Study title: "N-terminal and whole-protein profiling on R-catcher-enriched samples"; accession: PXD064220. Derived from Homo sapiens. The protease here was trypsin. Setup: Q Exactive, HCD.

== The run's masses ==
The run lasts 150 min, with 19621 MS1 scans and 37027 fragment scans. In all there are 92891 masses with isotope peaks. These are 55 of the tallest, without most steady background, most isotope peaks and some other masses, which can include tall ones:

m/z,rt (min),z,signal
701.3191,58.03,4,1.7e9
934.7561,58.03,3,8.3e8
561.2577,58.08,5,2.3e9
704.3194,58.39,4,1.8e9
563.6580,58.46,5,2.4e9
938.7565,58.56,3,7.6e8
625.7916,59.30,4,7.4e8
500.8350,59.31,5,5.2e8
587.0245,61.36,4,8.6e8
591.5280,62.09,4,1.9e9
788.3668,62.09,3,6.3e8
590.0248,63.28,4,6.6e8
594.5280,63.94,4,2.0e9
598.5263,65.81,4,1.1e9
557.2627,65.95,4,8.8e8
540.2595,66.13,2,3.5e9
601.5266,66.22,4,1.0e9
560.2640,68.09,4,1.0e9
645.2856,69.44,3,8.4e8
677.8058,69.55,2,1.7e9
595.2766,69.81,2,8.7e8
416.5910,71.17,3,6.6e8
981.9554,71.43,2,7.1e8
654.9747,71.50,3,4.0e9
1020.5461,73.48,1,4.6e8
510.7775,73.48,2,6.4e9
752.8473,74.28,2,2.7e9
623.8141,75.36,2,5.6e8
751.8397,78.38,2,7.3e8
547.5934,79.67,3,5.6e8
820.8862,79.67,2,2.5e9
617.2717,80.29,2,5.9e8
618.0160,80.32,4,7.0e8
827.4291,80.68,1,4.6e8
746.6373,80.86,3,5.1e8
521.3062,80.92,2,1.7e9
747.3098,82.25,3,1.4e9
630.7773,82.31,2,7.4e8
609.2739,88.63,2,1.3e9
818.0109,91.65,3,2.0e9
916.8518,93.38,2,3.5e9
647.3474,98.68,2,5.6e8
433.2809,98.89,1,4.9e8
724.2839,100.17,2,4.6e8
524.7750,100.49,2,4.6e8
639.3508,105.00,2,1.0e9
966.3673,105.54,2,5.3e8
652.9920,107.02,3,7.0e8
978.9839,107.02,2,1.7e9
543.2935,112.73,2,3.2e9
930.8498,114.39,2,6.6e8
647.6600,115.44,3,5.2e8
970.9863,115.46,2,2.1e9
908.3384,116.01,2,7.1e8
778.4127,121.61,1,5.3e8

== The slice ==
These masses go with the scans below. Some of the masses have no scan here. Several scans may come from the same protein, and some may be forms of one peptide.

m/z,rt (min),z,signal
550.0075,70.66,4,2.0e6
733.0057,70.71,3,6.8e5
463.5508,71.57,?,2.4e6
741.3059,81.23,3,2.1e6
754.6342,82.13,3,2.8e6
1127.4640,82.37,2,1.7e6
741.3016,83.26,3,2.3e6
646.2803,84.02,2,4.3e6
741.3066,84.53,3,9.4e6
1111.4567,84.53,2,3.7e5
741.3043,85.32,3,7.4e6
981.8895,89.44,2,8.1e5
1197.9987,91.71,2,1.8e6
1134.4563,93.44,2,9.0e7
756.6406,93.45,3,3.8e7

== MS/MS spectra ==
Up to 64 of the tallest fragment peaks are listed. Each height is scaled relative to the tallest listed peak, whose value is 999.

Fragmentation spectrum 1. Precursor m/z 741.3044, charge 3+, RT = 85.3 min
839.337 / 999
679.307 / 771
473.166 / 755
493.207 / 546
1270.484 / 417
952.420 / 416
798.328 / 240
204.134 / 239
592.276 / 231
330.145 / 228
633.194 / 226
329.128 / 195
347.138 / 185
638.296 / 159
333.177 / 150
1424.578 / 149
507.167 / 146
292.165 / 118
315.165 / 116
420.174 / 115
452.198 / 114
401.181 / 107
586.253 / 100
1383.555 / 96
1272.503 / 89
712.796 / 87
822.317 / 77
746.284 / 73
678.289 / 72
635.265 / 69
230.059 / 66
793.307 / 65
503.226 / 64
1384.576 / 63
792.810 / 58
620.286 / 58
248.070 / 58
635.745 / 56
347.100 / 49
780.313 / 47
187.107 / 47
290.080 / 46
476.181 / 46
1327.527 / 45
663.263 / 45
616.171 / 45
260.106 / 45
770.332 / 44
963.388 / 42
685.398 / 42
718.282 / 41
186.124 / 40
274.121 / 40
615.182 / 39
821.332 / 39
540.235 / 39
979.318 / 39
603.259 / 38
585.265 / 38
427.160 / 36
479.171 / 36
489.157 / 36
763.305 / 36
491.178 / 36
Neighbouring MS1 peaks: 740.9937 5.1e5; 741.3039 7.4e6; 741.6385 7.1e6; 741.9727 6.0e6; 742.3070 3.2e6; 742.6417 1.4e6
Suggested sequence: YKC[Carbamidomethyl]SVC[Carbamidomethyl]PDYD[Dehydrated]LC[Carbamidomethyl]SVC[Carbamidomethyl]EGK
ID confidence: about even
Next best: YKC[Carbamidomethyl]SVC[Carbamidomethyl]PD[Dehydrated]YDLC[Carbamidomethyl]SVC[Carbamidomethyl]EGK (about even)
These differ only in where the modification sits.
From: Sequestosome-1 (SQSTM1, Q13501)
Fragment annotation (first sequence): 186.124 (y2-H2O) | 187.107 (y2-NH3) | 204.134 (y2) | 230.059 (C[Carbamidomethyl]S-H2O internal) | 248.070 (C[Carbamidomethyl]S internal) | 260.106 (VC[Carbamidomethyl] internal) | 274.121 (LC[Carbamidomethyl] internal) | 290.080 (C[Carbamidomethyl]E internal) | 292.165 (b2) | 315.165 (y3-H2O) | 329.128 (C[Carbamidomethyl]SV-H2O internal) | 333.177 (y3) | 347.100 (C[Carbamidomethyl]EG internal) | 347.138 (C[Carbamidomethyl]SV internal) | 420.174 (y7(2+)) | 452.198 (b3) | 473.166 (PDYD[Dehydrated] internal) | 476.181 (y4-NH3) | 493.207 (y4) | 507.167 (C[Carbamidomethyl]SVC[Carbamidomethyl] internal) | 586.253 (PDYD[Dehydrated]L internal) | 592.276 (y5) | 620.286 (b5-H2O) | 635.745 (b10(2+)) | 638.296 (b5) | 679.307 (y6) | 712.796 (y12(2+)) | 746.284 (PDYD[Dehydrated]LC[Carbamidomethyl] internal) | 763.305 (b12-H2O(2+)) | 770.332 (a6) | 780.313 (b6-H2O) | 792.810 (y13(2+)) | 793.307 (y13(2+)+i) | 798.328 (b6) | 821.332 (y7-H2O) | 822.317 (y7-NH3) | 839.337 (y7) | 952.420 (y8) | 1270.484 (b10) | 1327.527 (y11) | 1424.578 (y12)

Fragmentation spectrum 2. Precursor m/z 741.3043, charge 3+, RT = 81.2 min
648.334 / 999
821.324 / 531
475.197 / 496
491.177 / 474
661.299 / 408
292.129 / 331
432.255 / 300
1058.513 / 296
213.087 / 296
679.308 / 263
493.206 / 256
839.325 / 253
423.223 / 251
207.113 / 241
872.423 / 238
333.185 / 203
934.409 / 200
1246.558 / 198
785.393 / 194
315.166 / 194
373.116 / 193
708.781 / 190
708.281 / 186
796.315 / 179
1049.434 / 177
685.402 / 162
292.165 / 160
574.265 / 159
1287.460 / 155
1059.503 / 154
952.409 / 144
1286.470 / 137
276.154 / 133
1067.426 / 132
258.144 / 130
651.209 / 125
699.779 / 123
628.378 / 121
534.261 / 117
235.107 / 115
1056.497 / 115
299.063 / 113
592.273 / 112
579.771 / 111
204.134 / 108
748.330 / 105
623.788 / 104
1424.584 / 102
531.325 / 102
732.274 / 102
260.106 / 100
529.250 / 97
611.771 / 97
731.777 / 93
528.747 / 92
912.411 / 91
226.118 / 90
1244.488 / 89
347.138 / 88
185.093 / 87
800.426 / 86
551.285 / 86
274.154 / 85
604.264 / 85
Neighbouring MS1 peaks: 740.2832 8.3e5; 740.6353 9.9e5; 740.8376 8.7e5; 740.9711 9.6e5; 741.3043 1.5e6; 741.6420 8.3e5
Suggested sequence: no reliable match

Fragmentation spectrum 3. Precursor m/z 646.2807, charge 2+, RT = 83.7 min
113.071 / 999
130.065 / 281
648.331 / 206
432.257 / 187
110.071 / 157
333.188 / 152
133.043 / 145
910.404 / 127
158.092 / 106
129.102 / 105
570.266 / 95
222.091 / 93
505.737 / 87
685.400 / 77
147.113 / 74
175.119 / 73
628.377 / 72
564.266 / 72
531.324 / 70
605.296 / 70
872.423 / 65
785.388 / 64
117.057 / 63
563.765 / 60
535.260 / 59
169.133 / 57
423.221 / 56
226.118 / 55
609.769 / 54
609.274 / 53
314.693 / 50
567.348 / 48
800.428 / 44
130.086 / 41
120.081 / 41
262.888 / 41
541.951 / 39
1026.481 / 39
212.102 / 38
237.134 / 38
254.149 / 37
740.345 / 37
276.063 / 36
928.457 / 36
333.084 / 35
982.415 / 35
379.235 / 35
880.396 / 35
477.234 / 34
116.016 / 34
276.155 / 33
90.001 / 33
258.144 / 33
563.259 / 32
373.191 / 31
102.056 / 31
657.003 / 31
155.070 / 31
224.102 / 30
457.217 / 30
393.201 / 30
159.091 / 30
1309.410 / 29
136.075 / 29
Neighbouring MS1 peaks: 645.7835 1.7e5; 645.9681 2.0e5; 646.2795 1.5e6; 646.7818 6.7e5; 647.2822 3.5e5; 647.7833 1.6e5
Suggested sequence: C[Carbamidomethyl]DGC[Carbamidomethyl]NGPVVGTR
ID confidence: almost certain
Next best: n/a
From: Sequestosome-1 (SQSTM1, Q13501)
Fragment annotation: 133.043 (a1) | 158.092 (y1-NH3) | 175.119 (y1) | 276.063 (b2) | 314.693 (y6(2+)) | 333.084 (b3) | 333.188 (y3) | 432.257 (y4) | 531.324 (y5) | 628.377 (y6) | 685.400 (y7)

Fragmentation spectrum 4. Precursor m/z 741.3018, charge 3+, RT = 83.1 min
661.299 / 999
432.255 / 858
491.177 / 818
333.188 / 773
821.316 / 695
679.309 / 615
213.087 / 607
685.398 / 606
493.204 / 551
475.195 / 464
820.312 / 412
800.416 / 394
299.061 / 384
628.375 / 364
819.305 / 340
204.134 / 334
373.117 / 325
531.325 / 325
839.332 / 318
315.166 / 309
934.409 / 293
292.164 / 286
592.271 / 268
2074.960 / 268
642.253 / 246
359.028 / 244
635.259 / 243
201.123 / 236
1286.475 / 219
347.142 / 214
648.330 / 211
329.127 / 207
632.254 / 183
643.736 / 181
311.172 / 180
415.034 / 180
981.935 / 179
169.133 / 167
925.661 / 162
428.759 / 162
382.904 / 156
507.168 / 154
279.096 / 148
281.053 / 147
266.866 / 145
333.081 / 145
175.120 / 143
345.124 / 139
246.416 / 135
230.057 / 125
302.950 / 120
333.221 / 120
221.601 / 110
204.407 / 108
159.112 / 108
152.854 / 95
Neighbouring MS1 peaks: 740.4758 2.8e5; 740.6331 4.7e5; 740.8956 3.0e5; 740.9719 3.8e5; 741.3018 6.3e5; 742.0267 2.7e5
Suggested sequence: none found

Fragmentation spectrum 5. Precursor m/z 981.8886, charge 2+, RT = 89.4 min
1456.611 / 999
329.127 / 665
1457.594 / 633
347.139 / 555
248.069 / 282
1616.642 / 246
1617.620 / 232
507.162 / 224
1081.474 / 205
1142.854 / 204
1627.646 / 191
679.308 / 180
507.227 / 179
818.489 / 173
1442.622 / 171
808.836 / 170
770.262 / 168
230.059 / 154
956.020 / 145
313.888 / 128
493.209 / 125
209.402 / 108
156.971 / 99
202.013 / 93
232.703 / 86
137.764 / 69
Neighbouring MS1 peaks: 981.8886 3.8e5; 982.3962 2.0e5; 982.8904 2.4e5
Suggested sequence: no peptide assigned

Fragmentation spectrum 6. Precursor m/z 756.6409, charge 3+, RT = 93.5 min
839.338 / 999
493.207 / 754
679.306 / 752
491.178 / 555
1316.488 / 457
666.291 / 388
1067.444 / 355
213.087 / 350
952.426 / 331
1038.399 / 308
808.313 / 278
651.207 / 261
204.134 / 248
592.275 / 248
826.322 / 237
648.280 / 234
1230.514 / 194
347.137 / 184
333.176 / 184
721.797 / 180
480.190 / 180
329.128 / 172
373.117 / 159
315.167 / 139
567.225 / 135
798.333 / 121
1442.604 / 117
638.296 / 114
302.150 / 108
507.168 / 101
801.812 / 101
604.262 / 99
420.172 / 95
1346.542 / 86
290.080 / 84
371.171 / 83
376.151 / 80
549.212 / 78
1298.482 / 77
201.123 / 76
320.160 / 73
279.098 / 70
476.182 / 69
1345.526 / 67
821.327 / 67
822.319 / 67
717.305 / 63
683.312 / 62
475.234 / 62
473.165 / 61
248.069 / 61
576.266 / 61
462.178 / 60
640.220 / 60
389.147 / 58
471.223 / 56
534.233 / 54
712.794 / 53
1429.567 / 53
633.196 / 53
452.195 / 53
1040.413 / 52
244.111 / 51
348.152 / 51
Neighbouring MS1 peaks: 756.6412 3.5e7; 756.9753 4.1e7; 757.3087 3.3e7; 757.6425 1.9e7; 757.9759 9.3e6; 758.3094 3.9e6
Suggested sequence: [Formyl]-YKC[Carbamidomethyl]SVC[Carbamidomethyl]PDYDLC[Carbamidomethyl]SVC[Carbamidomethyl]EGK
ID confidence: highly likely
Next best: n/a
From: Sequestosome-1 (SQSTM1, Q13501)
Fragment annotation: 204.134 (y2) | 213.087 (PD internal) | 248.069 (C[Carbamidomethyl]S internal) | 279.098 (DY internal) | 290.080 (C[Carbamidomethyl]E internal) | 302.150 (b2-H2O) | 315.167 (y3-H2O) | 320.160 (b2) | 329.128 (C[Carbamidomethyl]SV-H2O internal) | 333.176 (y3) | 347.137 (C[Carbamidomethyl]SV internal) | 373.117 (C[Carbamidomethyl]PD internal) | 376.151 (PDY internal) | 389.147 (DLC[Carbamidomethyl] internal) | 420.172 (y7(2+)) | 452.195 (a3) | 462.178 (b3-H2O) | 475.234 (KC[Carbamidomethyl]SV internal) | 476.182 (y4-NH3) | 480.190 (b3) | 491.178 (PDYD internal) | 493.207 (y4) | 507.168 (C[Carbamidomethyl]SVC[Carbamidomethyl] internal) | 534.233 (y9(2+)) | 549.212 (b4-H2O) | 567.225 (b4) | 592.275 (y5) | 604.262 (PDYDL internal) | 638.296 (a5) | 648.280 (b5-H2O) | 666.291 (b5) | 679.306 (y6) | 712.794 (y12-H2O(2+)) | 721.797 (y12(2+)) | 801.812 (y13(2+)) | 808.313 (b6-H2O) | 821.327 (y7-H2O) | 822.319 (y7-NH3) | 826.322 (b6) | 839.338 (y7) | 952.426 (y8) | 1038.399 (b8) | 1067.444 (y9) | 1230.514 (y10) | 1298.482 (b10-H2O) | 1316.488 (b10) | 1345.526 (y11) | 1429.567 (b11) | 1442.604 (y12)

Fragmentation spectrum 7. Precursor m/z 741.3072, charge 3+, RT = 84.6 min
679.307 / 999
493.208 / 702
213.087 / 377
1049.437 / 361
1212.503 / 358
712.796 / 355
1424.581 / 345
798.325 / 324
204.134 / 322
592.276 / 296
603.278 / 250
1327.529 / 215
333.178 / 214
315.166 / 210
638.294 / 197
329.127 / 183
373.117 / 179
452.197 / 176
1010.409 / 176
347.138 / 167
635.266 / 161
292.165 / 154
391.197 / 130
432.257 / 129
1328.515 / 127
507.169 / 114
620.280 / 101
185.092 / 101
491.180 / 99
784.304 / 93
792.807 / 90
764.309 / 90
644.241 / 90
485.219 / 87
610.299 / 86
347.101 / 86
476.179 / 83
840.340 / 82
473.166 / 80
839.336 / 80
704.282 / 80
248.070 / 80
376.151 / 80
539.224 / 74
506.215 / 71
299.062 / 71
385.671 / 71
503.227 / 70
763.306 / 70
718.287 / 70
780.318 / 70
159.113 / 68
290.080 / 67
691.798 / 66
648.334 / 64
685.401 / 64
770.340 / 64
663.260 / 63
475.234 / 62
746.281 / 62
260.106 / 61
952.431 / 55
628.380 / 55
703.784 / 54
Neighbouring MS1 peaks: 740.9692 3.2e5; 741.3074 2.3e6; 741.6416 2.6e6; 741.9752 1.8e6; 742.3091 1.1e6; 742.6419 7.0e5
Against scan 6, this peptide measures about 46.00 Da lighter. Recurring here: scan 6's y2, y3, y4, y5, y6, y7 and y8.
Suggested sequence: YKC[Carbamidomethyl]SVC[Carbamidomethyl]PDYD[Dehydrated]LC[Carbamidomethyl]SVC[Carbamidomethyl]EGK
ID confidence: highly likely
Next best: n/a
From: Sequestosome-1 (SQSTM1, Q13501)
Fragment annotation: 185.092 (PD-CO internal) | 204.134 (y2) | 213.087 (PD internal) | 248.070 (C[Carbamidomethyl]S internal) | 260.106 (VC[Carbamidomethyl] internal) | 290.080 (C[Carbamidomethyl]E internal) | 292.165 (b2) | 315.166 (y3-H2O) | 329.127 (C[Carbamidomethyl]SV-H2O internal) | 333.178 (y3) | 347.101 (C[Carbamidomethyl]EG internal) | 347.138 (C[Carbamidomethyl]SV internal) | 373.117 (C[Carbamidomethyl]PD internal) | 376.151 (PDY internal) | 452.197 (b3) | 473.166 (PDYD[Dehydrated] internal) | 475.234 (KC[Carbamidomethyl]SV internal) | 476.179 (y4-NH3) | 493.208 (y4) | 507.169 (C[Carbamidomethyl]SVC[Carbamidomethyl] internal) | 539.224 (b4) | 592.276 (y5) | 610.299 (a5) | 620.280 (b5-H2O) | 638.294 (b5) | 679.307 (y6) | 703.784 (y12-H2O(2+)) | 704.282 (y12-NH3(2+)) | 712.796 (y12(2+)) | 746.281 (PDYD[Dehydrated]LC[Carbamidomethyl] internal) | 763.306 (b12-H2O(2+)) | 780.318 (b6-H2O) | 784.304 (y13-NH3(2+)) | 792.807 (y13(2+)) | 798.325 (b6) | 839.336 (y7) | 840.340 (y7+i) | 952.431 (y8) | 1010.409 (b8) | 1049.437 (y9) | 1212.503 (y10) | 1327.529 (y11) | 1424.581 (y12)

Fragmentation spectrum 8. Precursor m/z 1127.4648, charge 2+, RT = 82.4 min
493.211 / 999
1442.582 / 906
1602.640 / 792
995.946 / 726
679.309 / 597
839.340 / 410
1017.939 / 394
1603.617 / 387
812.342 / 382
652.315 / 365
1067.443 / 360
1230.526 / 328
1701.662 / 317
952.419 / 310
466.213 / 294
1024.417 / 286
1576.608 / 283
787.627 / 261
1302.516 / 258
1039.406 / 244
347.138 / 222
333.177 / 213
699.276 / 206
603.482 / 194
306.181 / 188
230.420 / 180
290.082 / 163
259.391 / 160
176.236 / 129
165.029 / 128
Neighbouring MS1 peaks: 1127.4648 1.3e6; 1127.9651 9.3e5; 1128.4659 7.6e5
Against scan 6, this peptide measures about 13.99 Da lighter. Shared peaks include scan 6's y3, y4, y6, y7, y8, y9, y10 and y12. Shifted by that mass: that scan's b2 to 306.181, b3 to 466.213, b5 to 652.315, b6 to 812.342, b8 to 1024.417.
Suggested sequence: YK[Methyl]C[Carbamidomethyl]SVC[Carbamidomethyl]PDYDLC[Carbamidomethyl]SVC[Carbamidomethyl]EGK
ID confidence: highly likely
Next best: n/a
From: Sequestosome-1 (SQSTM1, Q13501)
Fragment annotation: 290.082 (C[Carbamidomethyl]E internal) | 306.181 (b2) | 333.177 (y3) | 347.138 (C[Carbamidomethyl]SV internal) | 466.213 (b3) | 493.211 (y4) | 652.315 (b5) | 679.309 (y6) | 812.342 (b6) | 839.340 (y7) | 952.419 (y8) | 1024.417 (b8) | 1067.443 (y9) | 1230.526 (y10) | 1302.516 (b10) | 1442.582 (y12) | 1602.640 (y13) | 1701.662 (y14)

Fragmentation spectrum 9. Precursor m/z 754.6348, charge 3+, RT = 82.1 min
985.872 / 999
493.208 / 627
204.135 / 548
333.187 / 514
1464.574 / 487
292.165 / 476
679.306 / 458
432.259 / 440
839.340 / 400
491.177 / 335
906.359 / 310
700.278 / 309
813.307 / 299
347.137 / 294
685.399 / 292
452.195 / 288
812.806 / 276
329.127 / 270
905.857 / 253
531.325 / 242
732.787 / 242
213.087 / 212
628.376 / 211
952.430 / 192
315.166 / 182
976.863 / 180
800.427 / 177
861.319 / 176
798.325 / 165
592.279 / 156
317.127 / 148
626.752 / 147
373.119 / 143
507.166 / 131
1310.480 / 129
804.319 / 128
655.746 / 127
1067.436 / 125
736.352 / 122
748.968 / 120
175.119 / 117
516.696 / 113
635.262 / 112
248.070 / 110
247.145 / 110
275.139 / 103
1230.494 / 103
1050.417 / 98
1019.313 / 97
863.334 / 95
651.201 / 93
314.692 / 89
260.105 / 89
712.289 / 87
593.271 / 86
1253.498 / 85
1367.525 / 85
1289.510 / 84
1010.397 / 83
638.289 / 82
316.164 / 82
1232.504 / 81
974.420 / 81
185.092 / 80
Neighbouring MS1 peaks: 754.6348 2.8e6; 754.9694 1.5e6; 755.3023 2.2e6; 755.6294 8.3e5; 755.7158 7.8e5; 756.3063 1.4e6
Against scan 6, this peptide measures about 6.02 Da lighter. Recurring here: that scan's y2, y4, y5, y6, y7, y8 and y9. Shifted by that mass: scan 6's b10 to 1310.480.
Suggested sequence: YKC[Carbamidomethyl]SVC[Carbamidomethyl]PDYDLC[Carbamidomethyl]SVC[Carbamidomethyl]EGK and a sodium ion in place of a proton (+21.982 Da), position not fixed by the fragments
ID confidence: highly likely
Next best: n/a
From: Sequestosome-1 (SQSTM1, Q13501)
Fragment annotation: 204.135 (y2) | 248.070 (C[Carbamidomethyl]S internal) | 260.105 (VC[Carbamidomethyl] internal) | 275.139 (b2-NH3) | 292.165 (b2) | 315.166 (y3-H2O) | 329.127 (C[Carbamidomethyl]SV-H2O internal) | 347.137 (C[Carbamidomethyl]SV internal) | 452.195 (b3) | 493.208 (y4) | 507.166 (C[Carbamidomethyl]SVC[Carbamidomethyl] internal) | 516.696 (b8(2+)) | 592.279 (y5) | 638.289 (b5) | 655.746 (b10(2+)) | 679.306 (y6) | 700.278 (y17(3+)) | 712.289 (b11(2+)) | 732.787 (y12(2+)) | 748.968 (parent-NH3(3+)) | 798.325 (b6) | 812.806 (y13(2+)) | 813.307 (y13(2+)+i) | 839.340 (y7) | 905.857 (y15(2+)) | 906.359 (y15(2+)+i) | 952.430 (y8) | 976.863 (y16-H2O(2+)) | 985.872 (y16(2+)) | 1050.417 (y9-NH3) | 1067.436 (y9) | 1310.480 (b10) | 1367.525 (y11) | 1464.574 (y12)

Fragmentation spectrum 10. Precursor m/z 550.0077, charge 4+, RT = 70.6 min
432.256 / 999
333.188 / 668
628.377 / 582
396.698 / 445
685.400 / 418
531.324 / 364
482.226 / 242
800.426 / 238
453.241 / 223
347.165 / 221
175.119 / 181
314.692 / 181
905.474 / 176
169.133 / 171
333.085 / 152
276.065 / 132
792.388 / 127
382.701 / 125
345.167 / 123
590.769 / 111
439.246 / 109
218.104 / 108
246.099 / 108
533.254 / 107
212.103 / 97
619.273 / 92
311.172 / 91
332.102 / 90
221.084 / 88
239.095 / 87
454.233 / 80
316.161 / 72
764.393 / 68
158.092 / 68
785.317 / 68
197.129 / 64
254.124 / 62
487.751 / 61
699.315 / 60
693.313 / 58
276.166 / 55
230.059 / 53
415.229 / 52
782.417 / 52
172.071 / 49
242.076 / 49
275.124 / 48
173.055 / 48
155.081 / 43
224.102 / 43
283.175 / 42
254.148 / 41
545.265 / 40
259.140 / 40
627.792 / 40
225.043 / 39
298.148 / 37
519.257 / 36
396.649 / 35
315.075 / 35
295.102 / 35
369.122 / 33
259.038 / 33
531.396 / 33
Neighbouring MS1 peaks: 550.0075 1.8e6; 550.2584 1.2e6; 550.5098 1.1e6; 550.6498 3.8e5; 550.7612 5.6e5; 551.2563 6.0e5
Compared with scan 3, the neutral mass is about 905.45 Da heavier. Shared peaks include that scan's y1, y3, y4, y5, y6, y6(2+) and y7.
Suggested sequence: NMVHPNVIC[Carbamidomethyl]DGC[Carbamidomethyl]N[Deamidated]GPVVGTR
ID confidence: highly likely
Next best: n/a
From: Sequestosome-1 (SQSTM1, Q13501)
Fragment annotation: 155.081 (GP internal) | 158.092 (y1-NH3) | 169.133 (PV-CO internal) | 173.055 (DG internal) | 175.119 (y1) | 197.129 (PV internal) | 212.103 (PN internal) | 254.148 (GPV internal) | 259.140 (y2-NH3) | 276.065 (C[Carbamidomethyl]D internal) | 276.166 (y2) | 311.172 (PNV internal) | 314.692 (y6(2+)) | 316.161 (y3-NH3) | 333.085 (C[Carbamidomethyl]DG internal) | 333.188 (y3) | 347.165 (b6(2+)) | 396.698 (b7(2+)) | 415.229 (y4-NH3) | 432.256 (y4) | 453.241 (b8(2+)) | 482.226 (b4) | 531.324 (y5) | 533.254 (b9(2+)) | 590.769 (b10(2+)) | 619.273 (b11(2+)) | 628.377 (y6) | 685.400 (y7) | 693.313 (b6) | 699.315 (PNVIC[Carbamidomethyl]D internal) | 764.393 (a7) | 782.417 (y8-H2O) | 785.317 (b14(2+)) | 792.388 (b7) | 800.426 (y8) | 905.474 (b8)

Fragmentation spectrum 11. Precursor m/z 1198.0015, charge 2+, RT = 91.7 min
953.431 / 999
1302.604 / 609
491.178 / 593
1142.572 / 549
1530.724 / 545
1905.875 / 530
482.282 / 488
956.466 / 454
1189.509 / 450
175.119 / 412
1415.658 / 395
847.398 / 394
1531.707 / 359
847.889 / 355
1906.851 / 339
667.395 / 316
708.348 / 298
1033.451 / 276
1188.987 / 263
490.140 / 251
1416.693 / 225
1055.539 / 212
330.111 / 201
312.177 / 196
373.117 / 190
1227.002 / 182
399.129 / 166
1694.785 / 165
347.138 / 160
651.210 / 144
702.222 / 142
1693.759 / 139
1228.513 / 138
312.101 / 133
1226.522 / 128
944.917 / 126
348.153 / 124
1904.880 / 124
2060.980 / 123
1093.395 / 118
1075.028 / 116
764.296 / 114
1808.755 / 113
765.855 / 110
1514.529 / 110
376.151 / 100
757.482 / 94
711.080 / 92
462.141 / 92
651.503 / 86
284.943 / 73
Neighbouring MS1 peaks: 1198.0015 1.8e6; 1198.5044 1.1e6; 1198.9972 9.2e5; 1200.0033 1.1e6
Suggested sequence: C[Pyro-carbamidomethyl]SVC[Carbamidomethyl]PDYDLC[Carbamidomethyl]SVC[Carbamidomethyl]EGKGLHR
ID confidence: more likely than not
Next best: n/a
From: Sequestosome-1 (SQSTM1, Q13501), if the peptide is right
Fragment annotation: 175.119 (y1) | 312.101 (b3-H2O) | 312.177 (y2) | 330.111 (b3) | 347.138 (SVC[Carbamidomethyl] internal) | 373.117 (C[Carbamidomethyl]PD internal) | 376.151 (PDY internal) | 482.282 (y4) | 490.140 (b4) | 491.178 (PDYD internal) | 667.395 (y6) | 702.222 (b6) | 708.348 (y12(2+)) | 764.296 (PDYDLC[Carbamidomethyl] internal) | 765.855 (y13(2+)) | 847.398 (y14(2+)) | 944.917 (y16-NH3(2+)) | 953.431 (y16(2+)) | 956.466 (y8) | 1033.451 (y17(2+)) | 1055.539 (y9) | 1093.395 (b9) | 1142.572 (y10) | 1188.987 (parent-H2O(2+)) | 1302.604 (y11) | 1530.724 (y13) | 1693.759 (y14) | 1905.875 (y16)

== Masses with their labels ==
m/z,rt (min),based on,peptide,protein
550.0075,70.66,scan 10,NMVHPNVIC[Carbamidomethyl]DGC[Carbamidomethyl]N[Deamidated]GPVVGTR,SQSTM1
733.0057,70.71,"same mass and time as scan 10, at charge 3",NMVHPNVIC[Carbamidomethyl]DGC[Carbamidomethyl]N[Deamidated]GPVVGTR,SQSTM1
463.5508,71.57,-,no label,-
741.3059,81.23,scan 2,no label,-
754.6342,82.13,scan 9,YKC[Carbamidomethyl]SVC[Carbamidomethyl]PDYDLC[Carbamidomethyl]SVC[Carbamidomethyl]EGK with a sodium ion in place of a proton (+21.982 Da) (unlocalised),SQSTM1
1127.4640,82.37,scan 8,YK[Methyl]C[Carbamidomethyl]SVC[Carbamidomethyl]PDYDLC[Carbamidomethyl]SVC[Carbamidomethyl]EGK,SQSTM1
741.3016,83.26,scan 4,no label,-
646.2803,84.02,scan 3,C[Carbamidomethyl]DGC[Carbamidomethyl]NGPVVGTR,SQSTM1
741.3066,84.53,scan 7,YKC[Carbamidomethyl]SVC[Carbamidomethyl]PDYD[Dehydrated]LC[Carbamidomethyl]SVC[Carbamidomethyl]EGK,SQSTM1
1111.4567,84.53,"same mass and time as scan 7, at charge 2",YKC[Carbamidomethyl]SVC[Carbamidomethyl]PDYD[Dehydrated]LC[Carbamidomethyl]SVC[Carbamidomethyl]EGK,SQSTM1
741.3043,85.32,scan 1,YKC[Carbamidomethyl]SVC[Carbamidomethyl]PDYD[Dehydrated]LC[Carbamidomethyl]SVC[Carbamidomethyl]EGK (site uncertain),SQSTM1
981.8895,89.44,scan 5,no label,-
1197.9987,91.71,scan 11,C[Pyro-carbamidomethyl]SVC[Carbamidomethyl]PDYDLC[Carbamidomethyl]SVC[Carbamidomethyl]EGKGLHR (uncertain),"SQSTM1, if the peptide is right"
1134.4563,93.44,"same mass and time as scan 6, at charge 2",[Formyl]-YKC[Carbamidomethyl]SVC[Carbamidomethyl]PDYDLC[Carbamidomethyl]SVC[Carbamidomethyl]EGK,SQSTM1
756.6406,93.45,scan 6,[Formyl]-YKC[Carbamidomethyl]SVC[Carbamidomethyl]PDYDLC[Carbamidomethyl]SVC[Carbamidomethyl]EGK,SQSTM1

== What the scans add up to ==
- Scans 1, 3, 6, 7, 8, 9 and 10: 3 peptides of Sequestosome-1 (SQSTM1, Q13501). These scans cover residues 120-157 of its 440 residues. Scan 11 may belong here too.